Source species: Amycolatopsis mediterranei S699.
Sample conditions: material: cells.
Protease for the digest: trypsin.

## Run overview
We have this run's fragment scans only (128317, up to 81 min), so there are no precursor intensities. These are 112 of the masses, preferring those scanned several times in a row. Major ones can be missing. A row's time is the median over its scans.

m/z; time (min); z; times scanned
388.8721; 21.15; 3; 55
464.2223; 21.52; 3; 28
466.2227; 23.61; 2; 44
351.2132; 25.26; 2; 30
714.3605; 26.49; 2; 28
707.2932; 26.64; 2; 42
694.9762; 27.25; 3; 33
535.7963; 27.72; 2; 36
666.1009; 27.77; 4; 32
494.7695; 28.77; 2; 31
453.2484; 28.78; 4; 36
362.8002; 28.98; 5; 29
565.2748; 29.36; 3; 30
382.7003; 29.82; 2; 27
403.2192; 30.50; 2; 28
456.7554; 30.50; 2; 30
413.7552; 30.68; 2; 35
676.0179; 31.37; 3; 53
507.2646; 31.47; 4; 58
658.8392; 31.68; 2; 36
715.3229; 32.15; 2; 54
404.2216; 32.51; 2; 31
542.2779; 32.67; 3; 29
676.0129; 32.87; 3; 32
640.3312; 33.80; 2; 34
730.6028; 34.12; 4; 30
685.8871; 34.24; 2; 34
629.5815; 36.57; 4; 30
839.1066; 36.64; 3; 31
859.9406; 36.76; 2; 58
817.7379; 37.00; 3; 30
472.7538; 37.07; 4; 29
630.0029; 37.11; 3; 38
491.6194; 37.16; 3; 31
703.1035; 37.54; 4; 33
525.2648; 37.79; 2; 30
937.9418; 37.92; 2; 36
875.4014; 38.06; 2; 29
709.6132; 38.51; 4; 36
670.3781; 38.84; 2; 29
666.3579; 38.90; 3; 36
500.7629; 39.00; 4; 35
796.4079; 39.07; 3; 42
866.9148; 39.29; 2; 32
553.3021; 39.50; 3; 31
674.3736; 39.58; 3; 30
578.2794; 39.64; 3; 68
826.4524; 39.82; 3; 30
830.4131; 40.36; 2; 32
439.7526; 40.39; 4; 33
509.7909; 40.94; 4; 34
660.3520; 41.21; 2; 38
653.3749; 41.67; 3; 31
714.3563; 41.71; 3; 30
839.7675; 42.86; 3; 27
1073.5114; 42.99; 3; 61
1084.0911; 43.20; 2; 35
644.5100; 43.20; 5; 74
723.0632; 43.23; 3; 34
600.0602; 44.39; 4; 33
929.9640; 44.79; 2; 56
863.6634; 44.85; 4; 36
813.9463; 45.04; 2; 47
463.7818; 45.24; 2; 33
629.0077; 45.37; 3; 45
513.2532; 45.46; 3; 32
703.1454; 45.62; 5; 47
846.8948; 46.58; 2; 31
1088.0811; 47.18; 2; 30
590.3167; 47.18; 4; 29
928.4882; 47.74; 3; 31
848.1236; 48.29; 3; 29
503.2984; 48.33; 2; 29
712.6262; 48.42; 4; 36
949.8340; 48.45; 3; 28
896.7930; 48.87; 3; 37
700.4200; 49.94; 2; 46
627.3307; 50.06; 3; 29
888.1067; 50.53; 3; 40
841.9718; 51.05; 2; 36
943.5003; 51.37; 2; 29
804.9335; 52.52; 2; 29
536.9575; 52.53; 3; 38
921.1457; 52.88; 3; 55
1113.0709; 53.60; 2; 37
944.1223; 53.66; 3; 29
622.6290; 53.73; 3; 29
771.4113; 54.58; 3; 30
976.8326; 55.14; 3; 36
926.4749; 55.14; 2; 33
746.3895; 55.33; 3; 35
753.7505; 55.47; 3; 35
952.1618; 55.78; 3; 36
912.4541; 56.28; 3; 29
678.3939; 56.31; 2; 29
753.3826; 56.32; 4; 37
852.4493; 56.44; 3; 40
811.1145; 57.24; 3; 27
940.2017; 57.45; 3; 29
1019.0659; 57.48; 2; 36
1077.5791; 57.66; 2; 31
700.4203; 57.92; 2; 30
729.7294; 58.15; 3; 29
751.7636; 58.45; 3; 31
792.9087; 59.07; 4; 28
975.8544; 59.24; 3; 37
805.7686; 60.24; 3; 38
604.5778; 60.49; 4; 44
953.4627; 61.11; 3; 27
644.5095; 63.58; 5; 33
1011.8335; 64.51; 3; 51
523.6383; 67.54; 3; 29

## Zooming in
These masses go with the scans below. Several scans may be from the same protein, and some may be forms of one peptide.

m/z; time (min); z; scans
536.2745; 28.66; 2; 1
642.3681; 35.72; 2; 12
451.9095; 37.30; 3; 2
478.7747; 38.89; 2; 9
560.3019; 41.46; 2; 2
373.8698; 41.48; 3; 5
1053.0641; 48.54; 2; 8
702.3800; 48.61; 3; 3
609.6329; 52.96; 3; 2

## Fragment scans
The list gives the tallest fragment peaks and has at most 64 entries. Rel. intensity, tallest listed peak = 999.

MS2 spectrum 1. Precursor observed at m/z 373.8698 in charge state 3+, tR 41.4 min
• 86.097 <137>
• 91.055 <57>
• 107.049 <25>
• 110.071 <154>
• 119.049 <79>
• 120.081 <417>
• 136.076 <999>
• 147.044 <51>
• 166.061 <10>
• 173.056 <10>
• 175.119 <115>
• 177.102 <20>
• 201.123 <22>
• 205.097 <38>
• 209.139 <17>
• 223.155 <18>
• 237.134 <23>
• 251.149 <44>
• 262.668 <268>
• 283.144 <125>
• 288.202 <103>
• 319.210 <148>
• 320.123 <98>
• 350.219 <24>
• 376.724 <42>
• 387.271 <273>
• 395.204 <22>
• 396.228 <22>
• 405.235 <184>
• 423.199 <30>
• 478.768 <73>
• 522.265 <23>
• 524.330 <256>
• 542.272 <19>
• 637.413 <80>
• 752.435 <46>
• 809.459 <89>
ID: YFGDLHVLR (99%)
Source protein: ABC-type polar-amino-acid transporter (RAM_12020, A0A9R0NUG9)
Fragment matches: immonium L/I = 86.097 | immonium H = 110.071 | immonium F = 120.081 | immonium Y = 136.076 | int. GD = 173.056 | y1 = 175.119 | int. FG-28 = 177.102 | int. FG = 205.097 | int. HV-28 = 209.139 | int. LH-28 = 223.155 | int. HV = 237.134 | int. LH = 251.149 | y4(2+) = 262.668 | a2 = 283.144 | y2 = 288.202 | y5(2+) = 319.210 | int. FGD = 320.123 | int. LHV = 350.219 | y6(2+) = 376.724 | y3 = 387.271 | y7-18(2+) = 396.228 | y7(2+) = 405.235 | int. GDLH = 423.199 | y8(2+) = 478.768 | y4 = 524.330 | y5 = 637.413 | y6 = 752.435 | y7 = 809.459

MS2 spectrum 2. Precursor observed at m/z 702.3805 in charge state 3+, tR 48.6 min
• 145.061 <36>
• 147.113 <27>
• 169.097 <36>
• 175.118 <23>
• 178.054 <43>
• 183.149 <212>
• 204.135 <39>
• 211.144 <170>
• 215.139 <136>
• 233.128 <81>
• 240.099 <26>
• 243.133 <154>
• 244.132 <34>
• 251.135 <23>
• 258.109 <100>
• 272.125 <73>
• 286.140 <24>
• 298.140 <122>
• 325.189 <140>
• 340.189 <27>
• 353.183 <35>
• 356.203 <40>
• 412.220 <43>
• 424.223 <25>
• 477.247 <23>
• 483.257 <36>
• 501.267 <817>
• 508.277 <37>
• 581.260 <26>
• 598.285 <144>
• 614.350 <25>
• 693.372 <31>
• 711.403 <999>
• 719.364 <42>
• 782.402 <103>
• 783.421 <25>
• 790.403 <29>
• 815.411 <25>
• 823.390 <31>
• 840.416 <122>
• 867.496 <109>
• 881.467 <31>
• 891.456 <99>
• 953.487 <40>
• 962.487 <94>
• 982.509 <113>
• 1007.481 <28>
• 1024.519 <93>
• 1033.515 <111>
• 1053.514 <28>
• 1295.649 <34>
ID: LEPINSGEIAVDGVPLPAEGK (90%)
Source protein: ABC-type polar-amino-acid transporter (RAM_12020, A0A9R0NUG9)
Fragment matches: int. SG = 145.061 | y1 = 147.113 | int. PA = 169.097 | int. PI-28 = 183.149 | y2 = 204.135 | int. PI = 211.144 | a2 = 215.139 | b2 = 243.133 | y5(2+) = 251.135 | int. VDG = 272.125 | int. AVD = 286.140 | int. PAE = 298.140 | int. PIN = 325.189 | b3 = 340.189 | y7(2+) = 356.203 | int. PINS = 412.220 | y5-18 = 483.257 | y5 = 501.267 | int. PLPAE = 508.277 | int. PINSGE = 598.285 | y6 = 614.350 | y7 = 711.403 | b8-17 = 823.390 | b8 = 840.416 | y9 = 867.496 | b9 = 953.487 | y10 = 982.509 | b10 = 1024.519 | b13 = 1295.649
Probable second peptide in the scan: EQIAATASISAADR, 2+, precursor 702.36. Ions: y1 = 175.118 | b2 = 258.109 | y7 = 719.364 | y8 = 790.403 | y9 = 891.456 | y10 = 962.487

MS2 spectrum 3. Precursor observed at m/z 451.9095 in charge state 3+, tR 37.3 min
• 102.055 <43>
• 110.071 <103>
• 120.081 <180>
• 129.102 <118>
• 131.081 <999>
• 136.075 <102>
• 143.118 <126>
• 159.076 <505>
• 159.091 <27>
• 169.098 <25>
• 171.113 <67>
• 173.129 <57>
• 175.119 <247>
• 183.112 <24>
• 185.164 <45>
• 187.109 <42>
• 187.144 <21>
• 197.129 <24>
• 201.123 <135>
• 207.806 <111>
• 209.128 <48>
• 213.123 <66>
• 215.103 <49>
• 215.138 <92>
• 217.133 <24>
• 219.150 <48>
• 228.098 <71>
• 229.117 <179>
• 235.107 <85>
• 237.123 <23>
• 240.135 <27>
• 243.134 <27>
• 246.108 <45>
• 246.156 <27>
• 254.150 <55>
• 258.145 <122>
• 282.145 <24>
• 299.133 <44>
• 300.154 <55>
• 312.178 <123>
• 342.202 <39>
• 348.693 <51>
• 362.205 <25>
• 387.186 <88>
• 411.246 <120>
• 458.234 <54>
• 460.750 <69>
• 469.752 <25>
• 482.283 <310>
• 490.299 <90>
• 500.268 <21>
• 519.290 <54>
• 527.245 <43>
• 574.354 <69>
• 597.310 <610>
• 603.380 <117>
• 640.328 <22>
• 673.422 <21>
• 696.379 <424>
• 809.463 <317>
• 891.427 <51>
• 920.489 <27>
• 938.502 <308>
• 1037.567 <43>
ID: SASAVELVDAVHR (99%)
Source protein: Two-component system response regulator (RAM_47750, A0A9R0UKT9)
Fragment matches: immonium E = 102.055 | immonium H = 110.071 | a2 = 131.081 | int. AV-28 = 143.118 | b2 = 159.076 | int. AV = 171.113 | y1 = 175.119 | int. VD-28 = 187.109 | int. VE-28 = 201.123 | int. VD = 215.103 | int. EL-28 = 215.138 | b3-18 = 228.098 | int. VE = 229.117 | int. SAV-18 = 240.135 | int. EL = 243.134 | b3 = 246.108 | int. SAV = 258.145 | int. AVE-18 = 282.145 | b4-18 = 299.133 | int. AVE = 300.154 | y2 = 312.178 | int. VEL = 342.202 | y6(2+) = 348.693 | int. SAVE = 387.186 | y3 = 411.246 | y8-18(2+) = 460.750 | y8(2+) = 469.752 | y4 = 482.283 | y9(2+) = 519.290 | b6-18 = 527.245 | y5 = 597.310 | b7-18 = 640.328 | y6 = 696.379 | y7 = 809.463 | y8-18 = 920.489 | y8 = 938.502 | y9 = 1037.567

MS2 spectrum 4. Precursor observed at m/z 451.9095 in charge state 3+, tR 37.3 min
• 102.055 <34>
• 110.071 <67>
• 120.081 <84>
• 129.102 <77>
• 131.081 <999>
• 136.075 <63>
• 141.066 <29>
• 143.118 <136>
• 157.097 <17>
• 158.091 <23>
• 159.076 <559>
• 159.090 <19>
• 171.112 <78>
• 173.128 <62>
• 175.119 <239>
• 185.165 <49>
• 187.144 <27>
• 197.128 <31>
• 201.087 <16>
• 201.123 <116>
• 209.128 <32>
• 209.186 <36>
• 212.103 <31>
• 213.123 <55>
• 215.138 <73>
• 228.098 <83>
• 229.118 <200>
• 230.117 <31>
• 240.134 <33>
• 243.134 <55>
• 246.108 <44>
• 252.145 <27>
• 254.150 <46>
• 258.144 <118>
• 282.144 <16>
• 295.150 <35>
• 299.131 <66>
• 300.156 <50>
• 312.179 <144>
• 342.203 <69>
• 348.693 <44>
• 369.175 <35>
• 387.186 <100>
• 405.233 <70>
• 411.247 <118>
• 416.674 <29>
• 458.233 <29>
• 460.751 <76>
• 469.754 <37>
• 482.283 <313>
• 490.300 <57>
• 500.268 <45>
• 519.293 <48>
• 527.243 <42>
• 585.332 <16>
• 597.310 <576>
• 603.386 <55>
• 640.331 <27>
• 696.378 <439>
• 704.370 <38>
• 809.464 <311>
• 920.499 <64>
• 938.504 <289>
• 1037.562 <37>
The same precursor as scan 3 and at about the same time. Shared peaks include that scan's y4, y5, y6, y6(2+), y7, y8, y8(2+) and y9(2+).
ID: SASAVELVDAVHR (99%)
Source protein: Two-component system response regulator (RAM_47750, A0A9R0UKT9)
Fragment matches: immonium E = 102.055 | immonium H = 110.071 | a2 = 131.081 | b2-18 = 141.066 | int. AV-28 = 143.118 | y1-17 = 158.091 | b2 = 159.076 | int. AV = 171.112 | y1 = 175.119 | int. VE-28 = 201.123 | int. EL-28 = 215.138 | b3-18 = 228.098 | int. VE = 229.118 | int. SAV-18 = 240.134 | int. EL = 243.134 | b3 = 246.108 | int. SAV = 258.144 | int. AVE-18 = 282.144 | y2-17 = 295.150 | b4-18 = 299.131 | int. AVE = 300.156 | y2 = 312.179 | int. VEL = 342.203 | y6(2+) = 348.693 | int. SAVE = 387.186 | y7(2+) = 405.233 | y3 = 411.247 | y8-18(2+) = 460.751 | y8(2+) = 469.754 | y4 = 482.283 | y9(2+) = 519.293 | b6-18 = 527.243 | y5 = 597.310 | b7-18 = 640.331 | y6 = 696.378 | y7 = 809.464 | y8-18 = 920.499 | y8 = 938.504

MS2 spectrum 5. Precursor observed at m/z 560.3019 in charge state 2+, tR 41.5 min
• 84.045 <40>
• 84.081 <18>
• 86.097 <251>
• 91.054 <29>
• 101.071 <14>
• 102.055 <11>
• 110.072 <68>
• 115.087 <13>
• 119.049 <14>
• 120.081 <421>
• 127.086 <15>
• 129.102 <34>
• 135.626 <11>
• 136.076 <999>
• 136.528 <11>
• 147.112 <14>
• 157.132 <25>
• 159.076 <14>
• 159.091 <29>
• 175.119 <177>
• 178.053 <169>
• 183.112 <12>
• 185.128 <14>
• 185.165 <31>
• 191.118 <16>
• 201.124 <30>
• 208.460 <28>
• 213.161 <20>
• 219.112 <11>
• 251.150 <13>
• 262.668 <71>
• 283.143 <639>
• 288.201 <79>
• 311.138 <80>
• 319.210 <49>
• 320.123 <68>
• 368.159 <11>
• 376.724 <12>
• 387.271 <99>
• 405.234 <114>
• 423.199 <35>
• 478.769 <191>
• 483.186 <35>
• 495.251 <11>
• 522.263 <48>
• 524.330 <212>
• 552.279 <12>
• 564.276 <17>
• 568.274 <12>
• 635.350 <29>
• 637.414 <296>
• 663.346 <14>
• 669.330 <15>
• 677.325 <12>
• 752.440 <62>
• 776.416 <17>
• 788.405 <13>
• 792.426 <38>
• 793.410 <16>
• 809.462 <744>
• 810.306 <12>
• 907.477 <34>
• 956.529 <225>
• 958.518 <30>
Same neutral mass as scan 1, at another charge and at about the same time. Shared peaks include that scan's y4(2+), y5, y5(2+), y6, y6(2+), y7, y7(2+) and y8(2+).
ID: YFGDLHVLR (99%)
Source protein: ABC-type polar-amino-acid transporter (RAM_12020, A0A9R0NUG9)
Fragment matches: immonium L/I = 86.097 | immonium H = 110.072 | immonium F = 120.081 | immonium Y = 136.076 | y1 = 175.119 | int. VL-28 = 185.165 | int. VL = 213.161 | int. LH = 251.150 | y4(2+) = 262.668 | a2 = 283.143 | y2 = 288.201 | b2 = 311.138 | y5(2+) = 319.210 | int. FGD = 320.123 | b3 = 368.159 | y6(2+) = 376.724 | y3 = 387.271 | y7(2+) = 405.234 | int. GDLH = 423.199 | y8(2+) = 478.769 | b4 = 483.186 | y4 = 524.330 | y5 = 637.414 | y6 = 752.440 | y7 = 809.462 | y8 = 956.529

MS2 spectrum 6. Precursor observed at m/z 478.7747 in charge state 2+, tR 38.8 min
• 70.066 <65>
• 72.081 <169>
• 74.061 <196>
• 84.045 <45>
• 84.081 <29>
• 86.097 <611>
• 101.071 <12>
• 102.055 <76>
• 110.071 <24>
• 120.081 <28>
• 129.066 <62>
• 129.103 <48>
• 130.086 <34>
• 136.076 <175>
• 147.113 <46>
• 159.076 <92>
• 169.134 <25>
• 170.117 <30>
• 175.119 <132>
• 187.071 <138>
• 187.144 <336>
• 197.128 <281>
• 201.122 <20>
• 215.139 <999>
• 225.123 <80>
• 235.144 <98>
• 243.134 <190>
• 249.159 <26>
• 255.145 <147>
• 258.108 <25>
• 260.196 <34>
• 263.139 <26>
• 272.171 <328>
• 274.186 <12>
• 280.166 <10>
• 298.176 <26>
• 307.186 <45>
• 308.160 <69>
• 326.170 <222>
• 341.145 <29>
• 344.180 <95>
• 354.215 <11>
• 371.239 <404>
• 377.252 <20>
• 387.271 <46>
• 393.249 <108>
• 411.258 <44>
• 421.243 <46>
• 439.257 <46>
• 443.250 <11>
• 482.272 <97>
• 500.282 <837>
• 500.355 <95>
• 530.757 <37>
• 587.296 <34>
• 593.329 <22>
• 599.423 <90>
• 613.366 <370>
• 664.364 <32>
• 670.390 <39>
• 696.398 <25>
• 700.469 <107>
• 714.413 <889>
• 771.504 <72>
ID: EITLEVPR (99%)
Source protein: ABC-type polar-amino-acid transporter (RAM_12020, A0A9R0NUG9)
Fragment matches: immonium P = 70.066 | immonium V = 72.081 | immonium T = 74.061 | immonium E-18 = 84.045 | immonium L/I = 86.097 | a1 = 102.055 | int. VP-28 = 169.134 | y1 = 175.119 | int. VP = 197.128 | a2 = 215.139 | b2-18 = 225.123 | b2 = 243.134 | y2-17 = 255.145 | y2 = 272.171 | y5(2+) = 307.186 | b3-18 = 326.170 | b3 = 344.180 | y3-17 = 354.215 | y3 = 371.239 | b4-18 = 439.257 | int. TLEV = 443.250 | y4-18 = 482.272 | y4 = 500.282 | y5 = 613.366 | y6-18 = 696.398 | y6 = 714.413

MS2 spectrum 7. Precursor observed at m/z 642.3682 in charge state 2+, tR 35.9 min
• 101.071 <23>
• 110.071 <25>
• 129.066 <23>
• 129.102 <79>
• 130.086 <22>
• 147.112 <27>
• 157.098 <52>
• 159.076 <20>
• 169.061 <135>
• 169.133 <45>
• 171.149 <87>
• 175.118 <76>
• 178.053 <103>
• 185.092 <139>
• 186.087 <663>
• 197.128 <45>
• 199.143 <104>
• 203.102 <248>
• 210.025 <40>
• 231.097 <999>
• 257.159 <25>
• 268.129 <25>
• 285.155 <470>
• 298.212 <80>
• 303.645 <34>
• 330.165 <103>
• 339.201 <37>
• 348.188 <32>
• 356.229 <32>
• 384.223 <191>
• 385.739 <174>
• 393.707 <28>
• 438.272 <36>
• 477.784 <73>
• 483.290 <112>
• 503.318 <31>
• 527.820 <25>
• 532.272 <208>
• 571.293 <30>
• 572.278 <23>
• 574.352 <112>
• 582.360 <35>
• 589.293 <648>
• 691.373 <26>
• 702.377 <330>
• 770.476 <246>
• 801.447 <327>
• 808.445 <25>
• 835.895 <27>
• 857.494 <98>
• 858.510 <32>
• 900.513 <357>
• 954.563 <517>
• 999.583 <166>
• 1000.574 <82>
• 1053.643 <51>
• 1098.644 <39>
ID: GQVVVVLGPSGSGK (99%)
Source protein: ABC-type polar-amino-acid transporter (RAM_12020, A0A9R0NUG9)
Fragment matches: immonium Q = 101.071 | y1-18 = 129.102 | y1-17 = 130.086 | y1 = 147.112 | int. PS-28 = 157.098 | b2-17 = 169.061 | int. VV-28 = 171.149 | int. PS = 185.092 | b2 = 186.087 | int. VV = 199.143 | a3 = 257.159 | b3-17 = 268.129 | b3 = 285.155 | int. VVV = 298.212 | y4 = 348.188 | a4 = 356.229 | b4 = 384.223 | b5 = 483.290 | y6 = 532.272 | b6 = 582.360 | y7 = 589.293 | y8 = 702.377 | y9 = 801.447 | y10 = 900.513 | y11 = 999.583 | y12 = 1098.644

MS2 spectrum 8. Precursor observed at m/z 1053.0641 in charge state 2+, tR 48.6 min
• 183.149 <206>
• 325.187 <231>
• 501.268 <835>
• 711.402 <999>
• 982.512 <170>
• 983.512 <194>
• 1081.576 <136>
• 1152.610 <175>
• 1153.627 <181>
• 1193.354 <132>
Same neutral mass as scan 2, at another charge and at about the same time. Shared peaks include that scan's y5, y7 and y10.
ID: LEPINSGEIAVDGVPLPAEGK (90%)
Source protein: ABC-type polar-amino-acid transporter (RAM_12020, A0A9R0NUG9)
Fragment matches: y5 = 501.268 | y7 = 711.402 | y10 = 982.512 | y10 13C = 983.512 | y11 = 1081.576 | y12 = 1152.610

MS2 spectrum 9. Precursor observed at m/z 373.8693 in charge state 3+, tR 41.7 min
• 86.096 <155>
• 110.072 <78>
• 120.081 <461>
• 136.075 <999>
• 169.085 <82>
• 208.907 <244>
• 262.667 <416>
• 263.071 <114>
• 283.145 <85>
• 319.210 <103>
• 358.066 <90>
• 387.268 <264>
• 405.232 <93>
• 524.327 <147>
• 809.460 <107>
Same precursor as scan 1 and at about the same time. The peaks in common include scan 1's y3, y4, y4(2+), y5(2+), y7 and y7(2+).
ID: YFGDLHVLR (99%)
Source protein: ABC-type polar-amino-acid transporter (RAM_12020, A0A9R0NUG9)
Fragment matches: immonium L/I = 86.096 | immonium H = 110.072 | immonium F = 120.081 | immonium Y = 136.075 | y4(2+) = 262.667 | a2 = 283.145 | y5(2+) = 319.210 | y3 = 387.268 | y7(2+) = 405.232 | y4 = 524.327 | y7 = 809.460

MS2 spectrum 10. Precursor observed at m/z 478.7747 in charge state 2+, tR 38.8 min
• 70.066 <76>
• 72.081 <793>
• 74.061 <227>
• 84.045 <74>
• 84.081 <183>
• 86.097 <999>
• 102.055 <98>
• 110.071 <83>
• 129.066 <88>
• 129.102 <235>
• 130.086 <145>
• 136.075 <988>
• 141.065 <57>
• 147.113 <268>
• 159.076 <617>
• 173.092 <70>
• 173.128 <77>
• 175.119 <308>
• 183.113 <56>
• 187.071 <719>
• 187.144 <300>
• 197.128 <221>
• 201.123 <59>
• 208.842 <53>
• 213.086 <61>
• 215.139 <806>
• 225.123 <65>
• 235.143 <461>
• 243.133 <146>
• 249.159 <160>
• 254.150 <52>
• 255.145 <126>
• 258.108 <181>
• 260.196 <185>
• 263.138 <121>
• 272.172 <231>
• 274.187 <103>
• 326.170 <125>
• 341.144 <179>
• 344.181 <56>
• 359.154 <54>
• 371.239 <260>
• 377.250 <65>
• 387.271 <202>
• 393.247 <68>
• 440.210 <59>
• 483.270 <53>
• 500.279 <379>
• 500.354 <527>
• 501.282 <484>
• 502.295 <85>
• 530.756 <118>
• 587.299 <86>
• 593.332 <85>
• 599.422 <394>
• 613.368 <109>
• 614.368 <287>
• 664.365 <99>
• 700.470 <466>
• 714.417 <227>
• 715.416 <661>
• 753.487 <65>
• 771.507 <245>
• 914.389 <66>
The same precursor as scan 6 and at about the same time. Recurring here: that scan's b2, b3, y1, y2, y3, y4, y5 and y6.
ID: EITLEVPR (99%)
Source protein: ABC-type polar-amino-acid transporter (RAM_12020, A0A9R0NUG9)
Fragment matches: immonium P = 70.066 | immonium V = 72.081 | immonium T = 74.061 | immonium E-18 = 84.045 | immonium L/I = 86.097 | a1 = 102.055 | y1 = 175.119 | a2 = 215.139 | b2-18 = 225.123 | b2 = 243.133 | y2-17 = 255.145 | y2 = 272.172 | b3-18 = 326.170 | b3 = 344.181 | y3 = 371.239 | y4 = 500.279 | y5 = 613.368 | y6 = 714.417

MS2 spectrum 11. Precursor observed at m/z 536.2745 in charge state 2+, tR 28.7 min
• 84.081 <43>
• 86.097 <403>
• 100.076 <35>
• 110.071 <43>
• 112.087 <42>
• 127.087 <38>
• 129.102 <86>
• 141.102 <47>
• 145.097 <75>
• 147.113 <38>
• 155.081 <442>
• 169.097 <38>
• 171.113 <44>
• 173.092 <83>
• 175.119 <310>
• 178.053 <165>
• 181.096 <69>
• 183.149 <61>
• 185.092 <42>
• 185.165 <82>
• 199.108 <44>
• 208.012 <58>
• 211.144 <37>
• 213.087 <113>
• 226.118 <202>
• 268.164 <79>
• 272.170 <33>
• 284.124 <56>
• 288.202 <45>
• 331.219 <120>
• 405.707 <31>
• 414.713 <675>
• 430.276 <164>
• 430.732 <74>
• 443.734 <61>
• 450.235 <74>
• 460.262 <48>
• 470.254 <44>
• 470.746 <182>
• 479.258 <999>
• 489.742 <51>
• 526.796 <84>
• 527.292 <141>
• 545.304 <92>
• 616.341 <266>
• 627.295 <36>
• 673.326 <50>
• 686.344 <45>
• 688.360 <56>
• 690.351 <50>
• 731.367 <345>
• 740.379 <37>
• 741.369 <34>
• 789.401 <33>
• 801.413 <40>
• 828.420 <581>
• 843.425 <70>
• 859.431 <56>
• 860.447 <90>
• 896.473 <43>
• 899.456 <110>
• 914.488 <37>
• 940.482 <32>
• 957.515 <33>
ID: ATAPDADAALR (99%)
Source protein: Two-component system response regulator (RAM_47750, A0A9R0UKT9)
Fragment matches: immonium L/I = 86.097 | immonium R-17 = 112.087 | int. AP-28 = 141.102 | a2 = 145.097 | b2-18 = 155.081 | int. AP = 169.097 | b2 = 173.092 | y1 = 175.119 | int. PD-28 = 185.092 | int. PD = 213.087 | b3-18 = 226.118 | int. APD = 284.124 | y2 = 288.202 | y8-18(2+) = 405.707 | y8(2+) = 414.713 | y4 = 430.276 | y9(2+) = 450.235 | y5-18 = 527.292 | y5 = 545.304 | y6 = 616.341 | y7 = 731.367 | y8 = 828.420 | y9 = 899.456
Probable second peptide in the scan: IPGLTEERR, 2+, precursor 535.80. Ions: b2 = 211.144 | b3 = 268.164 | y2 = 331.219 | y3 = 460.262 | y5 = 690.351 | b7 = 740.379 | y8 = 957.515

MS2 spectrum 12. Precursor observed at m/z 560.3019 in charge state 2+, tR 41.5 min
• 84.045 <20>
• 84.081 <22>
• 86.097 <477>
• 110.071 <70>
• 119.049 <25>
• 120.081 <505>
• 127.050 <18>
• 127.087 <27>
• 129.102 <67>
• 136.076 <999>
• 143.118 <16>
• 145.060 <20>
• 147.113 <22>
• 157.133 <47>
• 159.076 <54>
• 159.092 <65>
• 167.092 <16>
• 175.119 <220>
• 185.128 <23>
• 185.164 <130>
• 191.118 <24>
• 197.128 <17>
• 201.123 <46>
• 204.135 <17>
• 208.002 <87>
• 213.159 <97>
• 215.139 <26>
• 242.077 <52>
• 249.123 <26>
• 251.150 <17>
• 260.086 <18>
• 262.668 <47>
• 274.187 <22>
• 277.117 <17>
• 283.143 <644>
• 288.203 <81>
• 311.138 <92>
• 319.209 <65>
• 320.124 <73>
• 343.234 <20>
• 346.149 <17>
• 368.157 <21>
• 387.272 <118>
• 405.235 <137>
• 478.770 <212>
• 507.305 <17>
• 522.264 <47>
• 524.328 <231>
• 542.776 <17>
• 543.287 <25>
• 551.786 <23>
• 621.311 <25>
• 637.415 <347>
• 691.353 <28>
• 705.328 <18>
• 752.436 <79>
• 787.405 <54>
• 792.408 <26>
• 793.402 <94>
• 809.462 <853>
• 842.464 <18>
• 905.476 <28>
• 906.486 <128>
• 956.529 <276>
Same precursor as scan 5 and at about the same time. The peaks in common include scan 5's y4(2+), y5, y5(2+), y6, y7, y7(2+), y8 and y8(2+).
ID: YFGDLHVLR (99%)
Source protein: ABC-type polar-amino-acid transporter (RAM_12020, A0A9R0NUG9)
Fragment matches: immonium L/I = 86.097 | immonium H = 110.071 | immonium F = 120.081 | immonium Y = 136.076 | y1 = 175.119 | int. VL-28 = 185.164 | int. VL = 213.159 | int. LH = 251.150 | y4(2+) = 262.668 | a2 = 283.143 | y2 = 288.203 | b2 = 311.138 | y5(2+) = 319.209 | int. FGD = 320.124 | b3 = 368.157 | y3 = 387.272 | y7(2+) = 405.235 | y8(2+) = 478.770 | y4-17 = 507.305 | y4 = 524.328 | prec-17(2+) = 551.786 | y5 = 637.415 | y6 = 752.436 | y7 = 809.462 | y8 = 956.529

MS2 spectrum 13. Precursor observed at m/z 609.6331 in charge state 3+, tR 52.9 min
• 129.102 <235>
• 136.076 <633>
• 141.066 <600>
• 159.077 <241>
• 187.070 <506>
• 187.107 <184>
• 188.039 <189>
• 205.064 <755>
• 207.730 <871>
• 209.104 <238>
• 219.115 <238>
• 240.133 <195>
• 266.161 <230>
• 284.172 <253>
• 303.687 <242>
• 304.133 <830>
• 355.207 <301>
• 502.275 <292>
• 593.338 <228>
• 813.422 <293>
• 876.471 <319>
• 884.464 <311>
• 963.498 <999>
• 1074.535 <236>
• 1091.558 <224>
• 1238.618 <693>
ID: ADVGM(+15.99)VFQSFNLFAHK (99%)
Source protein: ABC-type polar-amino-acid transporter (RAM_12020, A0A9R0NUG9)
Fragment matches: y1-18 = 129.102 | a2 = 159.077 | b2 = 187.070 | y2-18 = 266.161 | y2 = 284.172 | int. VGM(+15.99) = 304.133 | y3 = 355.207 | y4 = 502.275 | y7 = 876.471 | y8 = 963.498 | y9-17 = 1074.535 | y9 = 1091.558 | y10 = 1238.618

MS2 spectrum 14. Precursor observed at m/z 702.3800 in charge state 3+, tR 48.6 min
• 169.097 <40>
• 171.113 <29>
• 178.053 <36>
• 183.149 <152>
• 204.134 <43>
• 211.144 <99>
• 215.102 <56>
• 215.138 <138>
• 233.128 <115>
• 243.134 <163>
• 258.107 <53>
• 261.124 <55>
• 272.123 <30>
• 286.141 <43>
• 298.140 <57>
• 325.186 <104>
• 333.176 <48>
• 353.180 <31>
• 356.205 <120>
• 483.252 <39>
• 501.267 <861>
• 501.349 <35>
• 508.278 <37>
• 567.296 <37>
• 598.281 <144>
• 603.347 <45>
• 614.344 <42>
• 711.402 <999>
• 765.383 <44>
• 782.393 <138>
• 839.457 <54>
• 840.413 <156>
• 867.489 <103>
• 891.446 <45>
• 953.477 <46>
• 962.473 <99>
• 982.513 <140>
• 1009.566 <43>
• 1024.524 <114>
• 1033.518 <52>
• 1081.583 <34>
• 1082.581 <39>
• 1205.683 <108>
The same precursor as scan 2 and at about the same time. Recurring here: that scan's b10, y2, y5, y6, y7, y7(2+), y9 and y10.
ID: LEPINSGEIAVDGVPLPAEGK (90%)
Source protein: ABC-type polar-amino-acid transporter (RAM_12020, A0A9R0NUG9)
Fragment matches: int. PA = 169.097 | int. AV = 171.113 | int. PI-28 = 183.149 | y2 = 204.134 | int. PI = 211.144 | int. VD = 215.102 | a2 = 215.138 | b2 = 243.134 | int. AEG = 258.107 | int. VDG = 272.123 | int. AVD = 286.141 | int. PAE = 298.140 | int. PIN = 325.186 | y3 = 333.176 | y7(2+) = 356.205 | y5-18 = 483.252 | y5 = 501.267 | int. PLPAE = 508.278 | int. PINSGE = 598.281 | y6 = 614.344 | y7 = 711.402 | b8 = 840.413 | y9 = 867.489 | b9 = 953.477 | y10 = 982.513 | b10 = 1024.524 | y11 = 1081.583 | y11 13C = 1082.581

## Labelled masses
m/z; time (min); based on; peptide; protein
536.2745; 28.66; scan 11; ATAPDADAALR; Two-component system response regulator (A0A9R0UKT9)
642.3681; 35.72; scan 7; GQVVVVLGPSGSGK; ABC-type polar-amino-acid transporter (A0A9R0NUG9)
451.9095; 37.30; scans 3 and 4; SASAVELVDAVHR; Two-component system response regulator (A0A9R0UKT9)
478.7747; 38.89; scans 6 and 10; EITLEVPR; ABC-type polar-amino-acid transporter (A0A9R0NUG9)
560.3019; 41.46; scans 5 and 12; YFGDLHVLR; ABC-type polar-amino-acid transporter (A0A9R0NUG9)
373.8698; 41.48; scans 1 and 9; YFGDLHVLR; ABC-type polar-amino-acid transporter (A0A9R0NUG9)
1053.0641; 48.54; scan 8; LEPINSGEIAVDGVPLPAEGK; ABC-type polar-amino-acid transporter (A0A9R0NUG9)
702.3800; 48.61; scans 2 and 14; LEPINSGEIAVDGVPLPAEGK; ABC-type polar-amino-acid transporter (A0A9R0NUG9)
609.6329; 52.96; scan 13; ADVGM(+15.99)VFQSFNLFAHK; ABC-type polar-amino-acid transporter (A0A9R0NUG9)

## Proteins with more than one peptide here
- Scans 1, 2, 5, 6, 7, 8, 9, 10, 12, 13 and 14: 5 peptides of ABC-type polar-amino-acid transporter (RAM_12020, A0A9R0NUG9). These scans cover residues 10-40, 50-70 and 77-92 of its 242 residues.
- Scans 3, 4 and 11: 2 peptides of Two-component system response regulator (RAM_47750, A0A9R0UKT9). These scans cover residues 35-45 and 109-121 of its 222 residues.